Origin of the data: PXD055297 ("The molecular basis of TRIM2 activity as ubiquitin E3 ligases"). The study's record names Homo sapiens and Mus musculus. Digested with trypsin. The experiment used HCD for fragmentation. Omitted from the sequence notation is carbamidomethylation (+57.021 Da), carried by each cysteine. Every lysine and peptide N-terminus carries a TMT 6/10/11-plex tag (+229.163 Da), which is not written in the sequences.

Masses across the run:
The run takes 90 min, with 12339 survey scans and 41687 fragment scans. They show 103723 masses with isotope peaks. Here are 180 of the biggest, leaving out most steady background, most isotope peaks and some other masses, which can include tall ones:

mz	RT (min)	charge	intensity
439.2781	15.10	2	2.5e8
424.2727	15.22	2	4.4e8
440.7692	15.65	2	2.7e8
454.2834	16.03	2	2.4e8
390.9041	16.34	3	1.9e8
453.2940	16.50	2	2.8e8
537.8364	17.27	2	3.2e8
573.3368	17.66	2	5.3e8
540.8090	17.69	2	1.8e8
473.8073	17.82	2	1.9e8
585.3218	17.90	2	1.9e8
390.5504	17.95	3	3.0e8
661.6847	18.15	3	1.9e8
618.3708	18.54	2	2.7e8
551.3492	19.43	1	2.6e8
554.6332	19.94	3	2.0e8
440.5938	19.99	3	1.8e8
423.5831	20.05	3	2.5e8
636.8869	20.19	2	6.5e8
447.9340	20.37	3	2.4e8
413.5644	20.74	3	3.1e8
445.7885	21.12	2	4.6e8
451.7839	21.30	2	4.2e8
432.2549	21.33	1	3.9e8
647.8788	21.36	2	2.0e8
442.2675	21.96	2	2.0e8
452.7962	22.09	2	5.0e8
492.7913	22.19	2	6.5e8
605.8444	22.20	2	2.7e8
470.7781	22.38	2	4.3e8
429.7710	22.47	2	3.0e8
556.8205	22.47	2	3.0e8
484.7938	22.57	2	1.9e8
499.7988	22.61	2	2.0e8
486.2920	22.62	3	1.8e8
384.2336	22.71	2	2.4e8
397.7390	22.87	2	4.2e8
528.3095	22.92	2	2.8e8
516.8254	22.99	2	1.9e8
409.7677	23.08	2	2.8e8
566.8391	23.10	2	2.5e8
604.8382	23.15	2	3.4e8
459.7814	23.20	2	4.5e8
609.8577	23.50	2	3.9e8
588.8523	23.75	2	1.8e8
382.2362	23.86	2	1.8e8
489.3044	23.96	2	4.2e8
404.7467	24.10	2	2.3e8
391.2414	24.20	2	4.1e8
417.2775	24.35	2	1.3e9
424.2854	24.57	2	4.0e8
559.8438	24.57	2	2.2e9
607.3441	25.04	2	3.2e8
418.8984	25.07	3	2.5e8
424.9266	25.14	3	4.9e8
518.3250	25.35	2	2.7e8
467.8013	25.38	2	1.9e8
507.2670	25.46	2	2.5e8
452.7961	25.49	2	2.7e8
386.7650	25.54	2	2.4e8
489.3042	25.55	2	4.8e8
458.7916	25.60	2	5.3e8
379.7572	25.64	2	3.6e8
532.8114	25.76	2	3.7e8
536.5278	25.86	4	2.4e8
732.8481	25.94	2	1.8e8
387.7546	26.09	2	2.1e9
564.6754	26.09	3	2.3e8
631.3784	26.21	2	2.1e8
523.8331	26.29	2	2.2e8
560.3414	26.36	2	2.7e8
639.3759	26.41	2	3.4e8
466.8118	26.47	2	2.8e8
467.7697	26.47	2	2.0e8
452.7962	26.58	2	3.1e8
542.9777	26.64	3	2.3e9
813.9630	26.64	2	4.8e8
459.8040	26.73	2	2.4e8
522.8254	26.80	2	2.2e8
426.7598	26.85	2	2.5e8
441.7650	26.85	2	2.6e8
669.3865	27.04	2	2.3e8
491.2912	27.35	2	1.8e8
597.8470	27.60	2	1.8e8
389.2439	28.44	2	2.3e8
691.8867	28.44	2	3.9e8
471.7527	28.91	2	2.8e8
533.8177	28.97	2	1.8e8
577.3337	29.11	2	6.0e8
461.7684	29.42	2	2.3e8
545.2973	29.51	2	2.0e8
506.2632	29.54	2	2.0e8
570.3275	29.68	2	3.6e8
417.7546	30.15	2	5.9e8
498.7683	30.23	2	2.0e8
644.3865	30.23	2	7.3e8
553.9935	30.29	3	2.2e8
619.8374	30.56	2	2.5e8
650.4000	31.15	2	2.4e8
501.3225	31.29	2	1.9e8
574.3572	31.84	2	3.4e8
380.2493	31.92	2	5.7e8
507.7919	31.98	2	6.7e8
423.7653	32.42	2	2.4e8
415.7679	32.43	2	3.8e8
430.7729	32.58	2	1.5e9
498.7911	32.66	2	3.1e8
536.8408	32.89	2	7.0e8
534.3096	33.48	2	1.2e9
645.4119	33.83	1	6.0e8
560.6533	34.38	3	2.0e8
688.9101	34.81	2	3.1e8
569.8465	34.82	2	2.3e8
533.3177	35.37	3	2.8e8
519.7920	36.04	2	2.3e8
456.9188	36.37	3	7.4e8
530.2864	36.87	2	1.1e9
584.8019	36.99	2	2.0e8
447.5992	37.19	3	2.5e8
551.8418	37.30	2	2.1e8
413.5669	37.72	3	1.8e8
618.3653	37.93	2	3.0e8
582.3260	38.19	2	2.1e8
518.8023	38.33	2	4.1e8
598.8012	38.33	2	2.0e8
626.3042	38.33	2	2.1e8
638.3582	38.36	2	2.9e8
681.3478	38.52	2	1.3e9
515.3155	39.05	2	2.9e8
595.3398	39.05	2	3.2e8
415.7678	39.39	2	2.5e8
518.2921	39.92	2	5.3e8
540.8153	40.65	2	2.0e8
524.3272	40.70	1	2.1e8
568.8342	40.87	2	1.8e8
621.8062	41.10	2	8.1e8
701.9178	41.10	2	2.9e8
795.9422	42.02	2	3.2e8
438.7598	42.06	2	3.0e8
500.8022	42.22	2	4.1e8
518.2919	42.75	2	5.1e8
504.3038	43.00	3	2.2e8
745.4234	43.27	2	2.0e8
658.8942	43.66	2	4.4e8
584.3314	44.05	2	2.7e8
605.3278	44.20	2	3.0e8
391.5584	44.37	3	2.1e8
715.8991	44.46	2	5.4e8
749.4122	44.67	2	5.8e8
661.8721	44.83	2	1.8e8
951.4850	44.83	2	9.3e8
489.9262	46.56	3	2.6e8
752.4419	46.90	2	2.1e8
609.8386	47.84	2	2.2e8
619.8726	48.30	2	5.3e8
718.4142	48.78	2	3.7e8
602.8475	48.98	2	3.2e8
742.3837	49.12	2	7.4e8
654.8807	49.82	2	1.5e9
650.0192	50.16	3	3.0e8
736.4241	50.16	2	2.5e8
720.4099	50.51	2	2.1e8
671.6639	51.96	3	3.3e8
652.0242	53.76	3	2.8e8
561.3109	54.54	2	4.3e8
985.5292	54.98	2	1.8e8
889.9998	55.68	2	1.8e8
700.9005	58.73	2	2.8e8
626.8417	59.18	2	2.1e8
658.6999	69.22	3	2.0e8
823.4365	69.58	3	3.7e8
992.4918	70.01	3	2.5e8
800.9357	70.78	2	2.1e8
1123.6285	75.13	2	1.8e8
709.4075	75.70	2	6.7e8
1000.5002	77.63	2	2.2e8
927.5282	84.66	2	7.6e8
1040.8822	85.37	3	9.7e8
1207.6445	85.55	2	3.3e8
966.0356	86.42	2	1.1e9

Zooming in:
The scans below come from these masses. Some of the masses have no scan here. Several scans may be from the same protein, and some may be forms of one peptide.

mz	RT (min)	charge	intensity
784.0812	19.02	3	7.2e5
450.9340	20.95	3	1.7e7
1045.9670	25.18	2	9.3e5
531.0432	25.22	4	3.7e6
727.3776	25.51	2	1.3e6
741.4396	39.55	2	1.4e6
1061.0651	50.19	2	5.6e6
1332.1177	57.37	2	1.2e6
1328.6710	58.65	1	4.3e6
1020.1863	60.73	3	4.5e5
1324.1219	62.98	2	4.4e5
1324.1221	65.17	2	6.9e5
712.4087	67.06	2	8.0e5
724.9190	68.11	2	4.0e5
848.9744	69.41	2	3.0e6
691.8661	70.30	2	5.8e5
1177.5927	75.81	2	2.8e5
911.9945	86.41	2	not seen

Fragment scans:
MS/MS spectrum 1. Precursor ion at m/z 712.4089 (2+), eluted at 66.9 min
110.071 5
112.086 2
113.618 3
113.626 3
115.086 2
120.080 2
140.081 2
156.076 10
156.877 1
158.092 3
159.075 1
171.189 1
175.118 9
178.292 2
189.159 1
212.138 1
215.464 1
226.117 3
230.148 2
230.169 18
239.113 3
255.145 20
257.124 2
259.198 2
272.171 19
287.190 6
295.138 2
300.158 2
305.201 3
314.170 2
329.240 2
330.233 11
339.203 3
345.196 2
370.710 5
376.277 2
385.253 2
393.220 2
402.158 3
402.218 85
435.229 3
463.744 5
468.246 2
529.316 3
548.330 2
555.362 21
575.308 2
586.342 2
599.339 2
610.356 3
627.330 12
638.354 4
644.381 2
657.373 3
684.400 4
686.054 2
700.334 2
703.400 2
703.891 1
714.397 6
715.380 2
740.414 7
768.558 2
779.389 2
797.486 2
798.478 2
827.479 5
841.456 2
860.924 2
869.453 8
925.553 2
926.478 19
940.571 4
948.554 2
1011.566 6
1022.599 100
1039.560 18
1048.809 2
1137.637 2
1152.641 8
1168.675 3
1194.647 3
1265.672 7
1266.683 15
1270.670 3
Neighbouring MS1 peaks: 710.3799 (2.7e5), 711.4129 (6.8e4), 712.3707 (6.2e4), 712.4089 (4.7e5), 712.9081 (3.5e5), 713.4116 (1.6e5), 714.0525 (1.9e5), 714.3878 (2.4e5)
Proposed peptides: {"GDPQLEGLIPR": "99%"}
Protein: Kinesin-like protein KIFC1 (Kifc1, Q9QWT9)
Peak labels: R-17 immonium 112.09, y1-17 158.09, y1 175.12, int(PQ) 226.12, tag ion 230.17, y2-17 255.15, a1 259.20, y2 272.17, b1 287.19, int(PQL) 339.20, y3 385.25, b2 402.22, int(PQLE) 468.25, y5 555.36, b4 627.33, int(PQLEGL) 638.35, y6 684.40, precursor-18(2+) 703.40, precursor-17(2+) 703.89, b5 740.41, y7 797.49, a6 841.46, b6 869.45, y8 925.55, b7 926.48, a8 1011.57, y9 1022.60, b8 1039.56, y10 1137.64, b9 1152.64

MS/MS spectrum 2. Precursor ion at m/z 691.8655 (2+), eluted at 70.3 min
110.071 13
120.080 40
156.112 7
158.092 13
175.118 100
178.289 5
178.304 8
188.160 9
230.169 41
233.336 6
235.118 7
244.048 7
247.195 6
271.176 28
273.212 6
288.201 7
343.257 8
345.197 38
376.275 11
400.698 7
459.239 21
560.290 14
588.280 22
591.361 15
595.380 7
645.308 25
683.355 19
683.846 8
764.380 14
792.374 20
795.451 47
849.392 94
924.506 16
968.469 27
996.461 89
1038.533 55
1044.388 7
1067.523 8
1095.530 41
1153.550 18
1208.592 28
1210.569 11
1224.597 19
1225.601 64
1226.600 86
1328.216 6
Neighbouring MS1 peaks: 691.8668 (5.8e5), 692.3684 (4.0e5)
Proposed peptides: {"DNEGFGFVLR": "99%"}
Protein: SH3 and multiple ankyrin repeat domains protein 2 (Shank2, Q80Z38)
Peak labels: F immonium 120.08, y1-17 158.09, y1 175.12, tag ion 230.17, y2-17 271.18, y2 288.20, b1 345.20, b2 459.24, a3 560.29, b3 588.28, y5 591.36, b4 645.31, precursor-17(2+) 683.36, a5 764.38, b5 792.37, y7 795.45, b6 849.39, y8 924.51, a7 968.47, b7 996.46, y9 1038.53, b8 1095.53

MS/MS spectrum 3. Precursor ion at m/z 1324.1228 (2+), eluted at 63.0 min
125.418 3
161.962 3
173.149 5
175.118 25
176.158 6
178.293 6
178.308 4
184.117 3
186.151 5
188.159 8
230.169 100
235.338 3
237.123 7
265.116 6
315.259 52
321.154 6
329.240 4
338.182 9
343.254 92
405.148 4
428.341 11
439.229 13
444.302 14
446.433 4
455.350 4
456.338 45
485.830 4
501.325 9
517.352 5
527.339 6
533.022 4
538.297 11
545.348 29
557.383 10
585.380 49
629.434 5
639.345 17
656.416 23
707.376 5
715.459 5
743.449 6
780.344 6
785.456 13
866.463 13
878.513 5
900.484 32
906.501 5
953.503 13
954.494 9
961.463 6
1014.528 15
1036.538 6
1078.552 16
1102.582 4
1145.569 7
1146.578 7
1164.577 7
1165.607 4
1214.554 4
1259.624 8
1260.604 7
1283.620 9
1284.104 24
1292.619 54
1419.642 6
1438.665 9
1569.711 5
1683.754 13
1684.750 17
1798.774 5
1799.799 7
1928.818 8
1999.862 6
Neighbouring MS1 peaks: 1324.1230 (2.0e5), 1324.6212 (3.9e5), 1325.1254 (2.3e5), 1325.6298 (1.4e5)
Proposed peptides: {"LIEAEDNMNCQM[Oxidation]SNITVTYR": "99%"}
Protein: Small nuclear ribonucleoprotein Sm D3 (Snrpd3, P62320)
Peak labels: y1 175.12, tag ion 230.17, int(TY-28) 237.12, int(TY) 265.12, a1 315.26, y2-17 321.15, y2 338.18, b1 343.25, a2 428.34, y3 439.23, b2 456.34, y4 538.30, a3 557.38, b3 585.38, y5 639.35, b4 656.42, b5 785.46, y7 866.46, b6 900.48, y8 953.50, b7 1014.53, y9-64 1036.54, b8 1145.57, b8+i 1146.58, b10 1419.64, y12-64 1438.67, y13-64 1569.71, y14-64 1683.75, y14-64+i 1684.75, y15-64 1798.77

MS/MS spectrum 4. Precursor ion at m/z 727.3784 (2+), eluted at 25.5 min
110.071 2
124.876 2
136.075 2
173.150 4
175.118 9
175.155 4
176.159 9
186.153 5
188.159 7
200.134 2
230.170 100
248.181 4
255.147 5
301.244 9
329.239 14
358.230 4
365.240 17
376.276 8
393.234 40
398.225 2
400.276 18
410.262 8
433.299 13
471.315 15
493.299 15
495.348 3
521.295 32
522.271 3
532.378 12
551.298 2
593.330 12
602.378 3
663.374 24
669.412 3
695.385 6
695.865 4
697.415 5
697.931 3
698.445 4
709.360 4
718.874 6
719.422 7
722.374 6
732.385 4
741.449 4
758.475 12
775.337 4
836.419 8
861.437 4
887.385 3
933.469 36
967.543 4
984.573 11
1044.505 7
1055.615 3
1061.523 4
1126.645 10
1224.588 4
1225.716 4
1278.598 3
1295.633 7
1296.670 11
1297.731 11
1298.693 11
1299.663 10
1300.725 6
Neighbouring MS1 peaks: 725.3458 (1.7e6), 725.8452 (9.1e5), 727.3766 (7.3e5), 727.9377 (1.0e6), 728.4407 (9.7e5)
Proposed peptides: {"YQPNECGK": "99%"}
Protein: Lysine-specific histone demethylase 1B (Kdm1b, Q8CIG3)
Peak labels: Y immonium 136.08, tag ion 230.17, a1 365.24, y1 376.28, b1 393.23, y2 433.30, a2 493.30, b2 521.30, y3 593.33, precursor-17(2+) 718.87, y4 722.37, b4 732.39, y5 836.42, b5 861.44, y6 933.47, y7-17 1044.51, y7 1061.52

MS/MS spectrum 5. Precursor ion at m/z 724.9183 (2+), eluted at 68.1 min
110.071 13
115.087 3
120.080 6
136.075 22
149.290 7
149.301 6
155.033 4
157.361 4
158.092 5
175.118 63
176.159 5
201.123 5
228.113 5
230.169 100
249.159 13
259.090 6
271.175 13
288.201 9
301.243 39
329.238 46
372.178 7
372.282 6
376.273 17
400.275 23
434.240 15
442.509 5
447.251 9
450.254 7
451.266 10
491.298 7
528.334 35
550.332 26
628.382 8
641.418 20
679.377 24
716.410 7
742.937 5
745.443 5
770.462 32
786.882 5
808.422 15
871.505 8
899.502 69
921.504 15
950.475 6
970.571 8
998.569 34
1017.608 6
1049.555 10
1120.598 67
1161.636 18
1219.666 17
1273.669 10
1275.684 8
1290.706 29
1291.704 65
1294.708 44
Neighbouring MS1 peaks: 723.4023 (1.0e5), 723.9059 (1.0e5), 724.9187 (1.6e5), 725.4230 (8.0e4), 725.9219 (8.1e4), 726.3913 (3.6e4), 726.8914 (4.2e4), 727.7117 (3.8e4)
Proposed peptides: {"VAQLEQ[Deamidated]VYIR": "99%"}
Protein: Small nuclear ribonucleoprotein Sm D3 (Snrpd3, P62320)
Peak labels: Y immonium 136.08, y1-17 158.09, y1 175.12, tag ion 230.17, int(EQ[Deamidated]) 259.09, y2-17 271.18, y2 288.20, a1 301.24, b1 329.24, int(LEQ[Deamidated]) 372.18, a2 372.28, b2 400.28, y3-17 434.24, y3 451.27, b3 528.33, y4 550.33, b4 641.42, y5 679.38, precursor-17(2+) 716.41, b5 770.46, y6 808.42, a6 871.51, b6 899.50, y7 921.50, a7 970.57, b7 998.57, y8 1049.56, y9 1120.60, b8 1161.64

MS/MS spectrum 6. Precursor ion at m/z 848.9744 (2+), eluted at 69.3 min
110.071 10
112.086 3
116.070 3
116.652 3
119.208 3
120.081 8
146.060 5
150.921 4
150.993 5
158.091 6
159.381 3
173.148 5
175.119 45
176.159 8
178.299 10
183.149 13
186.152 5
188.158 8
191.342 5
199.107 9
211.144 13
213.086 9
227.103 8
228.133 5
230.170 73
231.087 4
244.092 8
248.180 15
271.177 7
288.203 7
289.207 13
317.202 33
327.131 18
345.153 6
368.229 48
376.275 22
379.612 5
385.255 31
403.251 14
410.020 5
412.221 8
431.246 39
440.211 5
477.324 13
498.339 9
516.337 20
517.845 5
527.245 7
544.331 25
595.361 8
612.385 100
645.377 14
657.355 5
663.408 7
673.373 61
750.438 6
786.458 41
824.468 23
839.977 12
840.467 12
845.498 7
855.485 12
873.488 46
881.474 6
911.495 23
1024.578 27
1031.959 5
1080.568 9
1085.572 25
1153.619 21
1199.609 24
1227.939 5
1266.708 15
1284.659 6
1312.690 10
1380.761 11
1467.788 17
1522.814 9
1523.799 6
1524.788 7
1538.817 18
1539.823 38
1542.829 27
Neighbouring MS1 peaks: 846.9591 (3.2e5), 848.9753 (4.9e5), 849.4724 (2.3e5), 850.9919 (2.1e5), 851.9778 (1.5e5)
Proposed peptides: {"SNLELSPDNLPLR": "99%"}
Protein: Lysine-specific histone demethylase 1B (Kdm1b, Q8CIG3)
Peak labels: R-17 immonium 112.09, y1-17 158.09, y1 175.12, int(LP-28) 183.15, int(LP) 211.14, int(PD) 213.09, int(NL) 228.13, tag ion 230.17, y2-17 271.18, y2 288.20, a1 289.21, b1 317.20, int(PDN) 327.13, y3-17 368.23, y3 385.26, a2 403.25, b2 431.25, y4 498.34, a3 516.34, b3 544.33, y5-17 595.36, y5 612.39, a4 645.38, b4 673.37, b5 786.46, y7 824.47, precursor-18(2+) 839.98, precursor-17(2+) 840.47, a6 845.50, b6-18 855.49, b6 873.49, y8 911.50, y9 1024.58, b8 1085.57, y10 1153.62, b9 1199.61, y11 1266.71, b10 1312.69, y12 1380.76, b12 1522.81

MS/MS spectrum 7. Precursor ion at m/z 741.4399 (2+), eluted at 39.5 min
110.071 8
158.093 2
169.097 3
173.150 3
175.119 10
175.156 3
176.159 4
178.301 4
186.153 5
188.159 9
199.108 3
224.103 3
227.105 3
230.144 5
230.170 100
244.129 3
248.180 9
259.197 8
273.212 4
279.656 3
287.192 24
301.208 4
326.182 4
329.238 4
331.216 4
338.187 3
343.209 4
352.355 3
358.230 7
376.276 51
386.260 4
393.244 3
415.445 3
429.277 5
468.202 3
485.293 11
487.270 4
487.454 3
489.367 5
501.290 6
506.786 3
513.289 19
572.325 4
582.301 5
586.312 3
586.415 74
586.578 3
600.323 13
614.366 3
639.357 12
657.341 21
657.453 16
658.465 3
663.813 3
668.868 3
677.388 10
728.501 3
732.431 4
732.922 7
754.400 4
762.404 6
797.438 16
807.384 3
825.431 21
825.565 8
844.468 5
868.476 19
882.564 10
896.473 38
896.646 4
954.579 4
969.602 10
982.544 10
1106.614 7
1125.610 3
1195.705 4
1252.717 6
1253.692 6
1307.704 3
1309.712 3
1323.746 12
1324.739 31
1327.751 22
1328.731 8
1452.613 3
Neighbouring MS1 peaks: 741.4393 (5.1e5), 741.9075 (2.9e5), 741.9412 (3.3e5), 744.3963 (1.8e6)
Proposed peptides: {"GPESGPAAPLK": "99%"}
Protein: SH3 and multiple ankyrin repeat domains protein 2 (Shank2, Q80Z38)
Peak labels: int(PA) 169.10, int(PE-28) 199.11, int(PE) 227.11, tag ion 230.17, a1 259.20, b1 287.19, y1 376.28, y8(2+) 485.29, y2 489.37, b3 513.29, a4 572.33, b4-18 582.30, y3 586.42, b4 600.32, b5 657.34, y4 657.45, y5 728.50, precursor-18(2+) 732.43, precursor-17(2+) 732.92, b6 754.40, a7 797.44, b7 825.43, a8 868.48, y7 882.56, b8 896.47, y8 969.60, b10 1106.61, y10 1195.71

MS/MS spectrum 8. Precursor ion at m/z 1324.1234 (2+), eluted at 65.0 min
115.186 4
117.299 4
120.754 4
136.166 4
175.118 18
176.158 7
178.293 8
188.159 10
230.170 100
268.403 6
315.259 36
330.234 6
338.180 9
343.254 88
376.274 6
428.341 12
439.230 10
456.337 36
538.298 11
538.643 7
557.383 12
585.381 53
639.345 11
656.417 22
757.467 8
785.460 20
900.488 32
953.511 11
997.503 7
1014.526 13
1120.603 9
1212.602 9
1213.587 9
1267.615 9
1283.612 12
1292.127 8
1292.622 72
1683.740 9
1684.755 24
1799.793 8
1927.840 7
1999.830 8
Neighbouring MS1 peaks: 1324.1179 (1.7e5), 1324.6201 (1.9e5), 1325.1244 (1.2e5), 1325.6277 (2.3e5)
The same precursor as scan 3, but 2 min later. A modification may sit on another residue here, which would move the fragments between the two sites. Shared peaks include that scan's b6, b7, y1, y2, y3, y4, y5 and y8.
Proposed peptides: {"LIEAEDNM[Oxidation]NCQMSNITVTYR": "95%"}
Protein: Small nuclear ribonucleoprotein Sm D3 (Snrpd3, P62320)
Peak labels: y1 175.12, tag ion 230.17, a1 315.26, y2 338.18, b1 343.25, a2 428.34, y3 439.23, b2 456.34, y4 538.30, a3 557.38, b3 585.38, y5 639.35, b4 656.42, a5 757.47, b5 785.46, b6 900.49, y8 953.51, b7-17 997.50, b7 1014.53, y10 1212.60, precursor-64(2+) 1292.13

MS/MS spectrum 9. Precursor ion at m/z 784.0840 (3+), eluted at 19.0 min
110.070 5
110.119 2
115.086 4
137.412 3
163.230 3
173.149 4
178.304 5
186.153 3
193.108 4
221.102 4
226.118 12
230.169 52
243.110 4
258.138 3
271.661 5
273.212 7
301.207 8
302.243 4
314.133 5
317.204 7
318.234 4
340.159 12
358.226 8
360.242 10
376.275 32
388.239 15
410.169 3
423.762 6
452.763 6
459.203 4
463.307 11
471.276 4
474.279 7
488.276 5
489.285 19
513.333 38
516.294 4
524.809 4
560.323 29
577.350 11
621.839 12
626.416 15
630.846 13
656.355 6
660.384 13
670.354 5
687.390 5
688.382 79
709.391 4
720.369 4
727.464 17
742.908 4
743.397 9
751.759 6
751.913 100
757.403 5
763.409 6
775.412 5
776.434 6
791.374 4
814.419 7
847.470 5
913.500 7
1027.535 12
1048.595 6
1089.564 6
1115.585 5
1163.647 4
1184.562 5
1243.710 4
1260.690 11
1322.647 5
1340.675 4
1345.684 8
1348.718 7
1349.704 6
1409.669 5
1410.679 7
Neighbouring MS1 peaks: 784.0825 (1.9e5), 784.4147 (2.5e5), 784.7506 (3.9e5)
Proposed peptides: {"AVVYRETDPSPEERDK as its M+1 isotope": "25%"}
Protein: Band 4.1-like protein 1 (Epb41l1, Q9Z2H5), if the peptide is right
Peak labels: tag ion 230.17, a1 273.21, b1 301.21, y1 376.28, b6(2+) 474.28, b7-17(2+) 516.29, b7(2+) 524.81, b9-18(2+) 621.84, b9(2+) 630.85, y4 776.43, b7 1048.60, y7 1089.56, b8 1163.65, b9 1260.69

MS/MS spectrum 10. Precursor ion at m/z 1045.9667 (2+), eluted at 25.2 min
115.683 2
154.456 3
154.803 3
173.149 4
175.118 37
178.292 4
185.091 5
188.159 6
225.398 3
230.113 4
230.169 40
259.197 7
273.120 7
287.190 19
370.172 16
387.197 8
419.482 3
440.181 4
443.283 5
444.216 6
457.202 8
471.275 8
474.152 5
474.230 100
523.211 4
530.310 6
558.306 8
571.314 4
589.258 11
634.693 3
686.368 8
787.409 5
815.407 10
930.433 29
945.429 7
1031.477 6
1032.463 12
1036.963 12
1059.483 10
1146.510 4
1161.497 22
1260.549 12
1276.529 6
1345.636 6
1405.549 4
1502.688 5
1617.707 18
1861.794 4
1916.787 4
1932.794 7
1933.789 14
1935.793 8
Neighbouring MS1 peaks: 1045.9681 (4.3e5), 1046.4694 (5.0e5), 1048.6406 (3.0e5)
Proposed peptides: {"GPSSQEDESGGLEDSPDR": "99%"}
Protein: Band 4.1-like protein 1 (Epb41l1, Q9Z2H5)
Peak labels: y1 175.12, int(PS) 185.09, tag ion 230.17, a1 259.20, y2-17 273.12, b1 287.19, y3-17 370.17, y3 387.20, a3 443.28, y4-17 457.20, b3 471.28, y4 474.23, a4 530.31, b4 558.31, y5 589.26, b5 686.37, a6 787.41, b6 815.41, b7 930.43, y9 945.43, a8 1031.48, y10 1032.46, precursor-18(2+) 1036.96, b8 1059.48, b9 1146.51, y11 1161.50, b11 1260.55, y12 1276.53, y13 1405.55, b13 1502.69, b14 1617.71, b17 1916.79

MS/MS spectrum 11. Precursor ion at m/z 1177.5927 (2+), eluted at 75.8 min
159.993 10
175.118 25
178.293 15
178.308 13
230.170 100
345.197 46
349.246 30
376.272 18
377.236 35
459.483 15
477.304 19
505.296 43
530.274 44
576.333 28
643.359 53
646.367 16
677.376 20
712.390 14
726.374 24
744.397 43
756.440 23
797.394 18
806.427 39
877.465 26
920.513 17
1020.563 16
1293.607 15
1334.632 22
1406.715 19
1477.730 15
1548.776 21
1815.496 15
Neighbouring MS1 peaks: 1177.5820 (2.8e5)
Proposed peptides: {"FQATEAALSSSQEEVVCLR": "99%"}
Protein: Kinesin-like protein KIFC1 (Kifc1, Q9QWT9)
Peak labels: y1 175.12, tag ion 230.17, a1 349.25, b1 377.24, a2 477.30, b2 505.30, y4-17 530.27, b3 576.33, y5 646.37, b4 677.38, b5 806.43, b6 877.47, y11 1293.61, y12 1406.72, y13 1477.73, y14 1548.78

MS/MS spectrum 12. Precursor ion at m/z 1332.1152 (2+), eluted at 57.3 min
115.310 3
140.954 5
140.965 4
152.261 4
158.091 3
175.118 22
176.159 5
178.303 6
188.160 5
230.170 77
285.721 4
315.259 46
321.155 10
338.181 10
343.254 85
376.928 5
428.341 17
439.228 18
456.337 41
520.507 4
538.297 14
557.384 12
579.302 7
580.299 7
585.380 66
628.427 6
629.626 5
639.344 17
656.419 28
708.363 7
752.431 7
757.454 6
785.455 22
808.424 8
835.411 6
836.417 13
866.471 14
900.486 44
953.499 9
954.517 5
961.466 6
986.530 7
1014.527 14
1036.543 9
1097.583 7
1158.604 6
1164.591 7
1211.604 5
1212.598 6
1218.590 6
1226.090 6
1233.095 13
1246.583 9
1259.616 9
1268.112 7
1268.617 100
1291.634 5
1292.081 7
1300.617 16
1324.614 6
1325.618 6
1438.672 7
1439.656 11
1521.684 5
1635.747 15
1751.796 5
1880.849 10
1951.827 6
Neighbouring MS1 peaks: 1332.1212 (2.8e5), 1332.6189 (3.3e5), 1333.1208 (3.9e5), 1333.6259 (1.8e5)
Relative to scan 8, the neutral mass is about 15.98 Da heavier. The peaks in common include scan 8's b6, b7, y1, y2, y3, y4, y5 and y8.
Proposed peptides: {"LIEAEDNM[Oxidation]NCQM[Oxidation]SNITVTYR": "99%"}
Protein: Small nuclear ribonucleoprotein Sm D3 (Snrpd3, P62320)
Peak labels: y1-17 158.09, y1 175.12, tag ion 230.17, a1 315.26, y2-17 321.16, y2 338.18, b1 343.25, a2 428.34, y3 439.23, b2 456.34, y4 538.30, a3 557.38, b3 585.38, y5 639.34, b4 656.42, y6 752.43, b5 785.46, y7 866.47, b6 900.49, y8 953.50, a7 986.53, b7 1014.53, y9-64 1036.54, y10-64 1164.59, b9-64 1211.60, b9-64+i 1212.60, y12-64 1438.67

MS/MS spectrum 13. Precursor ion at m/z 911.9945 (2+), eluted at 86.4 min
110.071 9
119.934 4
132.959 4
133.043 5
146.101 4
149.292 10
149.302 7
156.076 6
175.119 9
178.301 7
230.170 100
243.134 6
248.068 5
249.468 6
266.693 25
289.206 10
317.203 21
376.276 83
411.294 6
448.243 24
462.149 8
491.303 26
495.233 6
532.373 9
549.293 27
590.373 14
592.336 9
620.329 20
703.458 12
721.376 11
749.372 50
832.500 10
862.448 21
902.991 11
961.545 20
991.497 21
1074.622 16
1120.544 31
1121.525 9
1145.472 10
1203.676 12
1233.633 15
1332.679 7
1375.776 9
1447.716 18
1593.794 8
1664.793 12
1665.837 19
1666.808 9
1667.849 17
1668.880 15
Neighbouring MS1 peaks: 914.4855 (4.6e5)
Proposed peptides: {"SMTAELEELVDK": "99%"}
Protein: a variant or close relative of SH3 and multiple ankyrin repeat domains protein 2 (Shank2, Q80Z38)
Peak labels: tag ion 230.17, int(EL) 243.13, a1 289.21, b1 317.20, y1 376.28, b2 448.24, y2 491.30, b3 549.29, y3 590.37, a4 592.34, b4 620.33, y4 703.46, a5 721.38, b5 749.37, y5 832.50, b6 862.45, precursor-18(2+) 902.99, y6 961.55, b7 991.50, y7 1074.62, b8 1120.54, y8 1203.68, b9 1233.63, b10 1332.68, b11 1447.72

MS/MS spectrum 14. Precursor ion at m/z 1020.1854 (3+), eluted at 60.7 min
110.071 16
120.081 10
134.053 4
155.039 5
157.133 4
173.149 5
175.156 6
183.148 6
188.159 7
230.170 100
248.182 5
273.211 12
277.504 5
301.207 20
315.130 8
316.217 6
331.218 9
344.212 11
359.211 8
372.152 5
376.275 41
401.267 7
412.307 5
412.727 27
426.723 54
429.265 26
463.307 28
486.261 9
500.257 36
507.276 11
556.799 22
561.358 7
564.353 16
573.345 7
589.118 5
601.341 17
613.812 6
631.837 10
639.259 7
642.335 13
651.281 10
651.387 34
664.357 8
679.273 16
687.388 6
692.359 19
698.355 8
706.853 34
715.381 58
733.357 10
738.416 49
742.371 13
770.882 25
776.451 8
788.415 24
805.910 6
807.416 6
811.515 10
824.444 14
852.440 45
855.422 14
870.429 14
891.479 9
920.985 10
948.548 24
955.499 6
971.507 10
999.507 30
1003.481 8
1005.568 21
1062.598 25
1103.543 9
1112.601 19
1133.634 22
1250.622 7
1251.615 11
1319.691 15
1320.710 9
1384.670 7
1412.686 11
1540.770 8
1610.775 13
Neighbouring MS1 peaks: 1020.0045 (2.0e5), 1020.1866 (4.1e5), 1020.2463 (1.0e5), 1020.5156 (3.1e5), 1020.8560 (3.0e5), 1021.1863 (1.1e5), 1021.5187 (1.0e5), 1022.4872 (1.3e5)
Proposed peptides: {"ELENHFLGGGEAGAQGEAGGPLSSTSK": "99%"}
Protein: SH3 and multiple ankyrin repeat domains protein 2 (Shank2, Q80Z38)
Peak labels: H immonium 110.07, F immonium 120.08, tag ion 230.17, int(QGE) 315.13, a1 331.22, b1 359.21, y1 376.28, b5(2+) 426.72, y2 463.31, b6(2+) 500.26, b7(2+) 556.80, y3 564.35, a3 573.35, b3 601.34, y11(2+) 631.84, b10(2+) 642.34, y4 651.39, a4 687.39, b4-17 698.36, b11(2+) 706.85, b4 715.38, y5 738.42, b12(2+) 742.37, b13(2+) 770.88, y15(2+) 788.42, a5 824.44, b5 852.44, b15(2+) 870.43, y7 948.55, a6 971.51, b6 999.51, y8 1005.57, y9 1062.60, b7 1112.60, y10 1133.63, y12 1319.69, b11 1412.69, b13 1540.77

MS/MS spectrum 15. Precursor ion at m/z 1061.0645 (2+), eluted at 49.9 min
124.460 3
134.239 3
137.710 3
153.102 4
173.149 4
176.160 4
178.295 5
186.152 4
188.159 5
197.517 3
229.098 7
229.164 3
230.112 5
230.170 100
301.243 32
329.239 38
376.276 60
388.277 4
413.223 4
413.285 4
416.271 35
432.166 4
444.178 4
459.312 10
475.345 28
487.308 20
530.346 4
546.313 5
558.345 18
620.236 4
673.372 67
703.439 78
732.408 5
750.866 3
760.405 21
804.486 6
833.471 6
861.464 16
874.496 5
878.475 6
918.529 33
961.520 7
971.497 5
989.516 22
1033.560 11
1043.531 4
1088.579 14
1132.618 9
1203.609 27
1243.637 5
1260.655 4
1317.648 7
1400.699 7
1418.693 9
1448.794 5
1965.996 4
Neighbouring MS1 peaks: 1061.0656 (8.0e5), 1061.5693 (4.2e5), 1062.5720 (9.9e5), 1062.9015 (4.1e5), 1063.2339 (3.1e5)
Proposed peptides: {"VSAADSTQVDGGTPMVK": "99%"}
Protein: Band 4.1-like protein 1 (Epb41l1, Q9Z2H5)
Peak labels: int(TQ) 230.11, tag ion 230.17, a1 301.24, b1 329.24, y1 376.28, a2 388.28, b2 416.27, a3 459.31, y2 475.35, b3 487.31, b4 558.35, b5 673.37, y4 703.44, a6 732.41, b6 760.41, y5 804.49, y7 918.53, a8 961.52, b8-18 971.50, b8 989.52, y8 1033.56, b9 1088.58, y9 1132.62, b10 1203.61, b12 1317.65, b13-18 1400.70, b13 1418.69

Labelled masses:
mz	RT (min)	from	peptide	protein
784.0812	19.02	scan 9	AVVYRETDPSPEERDK as its M+1 isotope (only a guess)	Epb41l1, if the peptide is right
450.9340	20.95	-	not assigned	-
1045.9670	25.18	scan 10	GPSSQEDESGGLEDSPDR	Epb41l1
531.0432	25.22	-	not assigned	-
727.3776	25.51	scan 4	YQPNECGK	Kdm1b
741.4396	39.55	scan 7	GPESGPAAPLK	Shank2
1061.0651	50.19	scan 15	VSAADSTQVDGGTPMVK	Epb41l1
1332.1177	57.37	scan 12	LIEAEDNM[Oxidation]NCQM[Oxidation]SNITVTYR	Snrpd3
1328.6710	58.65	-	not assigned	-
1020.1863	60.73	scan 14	ELENHFLGGGEAGAQGEAGGPLSSTSK	Shank2
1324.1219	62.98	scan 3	LIEAEDNMNCQM[Oxidation]SNITVTYR	Snrpd3
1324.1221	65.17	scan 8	LIEAEDNM[Oxidation]NCQMSNITVTYR	Snrpd3
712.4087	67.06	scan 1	GDPQLEGLIPR	Kifc1
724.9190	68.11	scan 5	VAQLEQ[Deamidated]VYIR	Snrpd3
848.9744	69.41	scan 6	SNLELSPDNLPLR	Kdm1b
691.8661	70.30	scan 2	DNEGFGFVLR	Shank2
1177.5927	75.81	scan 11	FQATEAALSSSQEEVVCLR	Kifc1
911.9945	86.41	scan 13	SMTAELEELVDK	a variant or close relative of Shank2

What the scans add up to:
- Scans 1 and 11: 2 peptides of Kinesin-like protein KIFC1 (Kifc1, Q9QWT9). These scans cover residues 256-274 and 427-437 of its 674 residues.
- Scans 2, 7, 13 and 14: 4 peptides of SH3 and multiple ankyrin repeat domains protein 2 (Shank2, Q80Z38) or of its close relatives.
- Scans 3, 5, 8 and 12: 2 peptides of Small nuclear ribonucleoprotein Sm D3 (Snrpd3, P62320). These scans cover residues 32-51 and 55-64 of its 126 residues.
- Scans 4 and 6: 2 peptides of Lysine-specific histone demethylase 1B (Kdm1b, Q8CIG3). These scans cover residues 12-24 and 279-286 of its 826 residues.
- Scans 10 and 15: 2 peptides of Band 4.1-like protein 1 (Epb41l1, Q9Z2H5). These scans cover residues 663-680 and 720-736 of its 879 residues. Scan 9 may belong here too.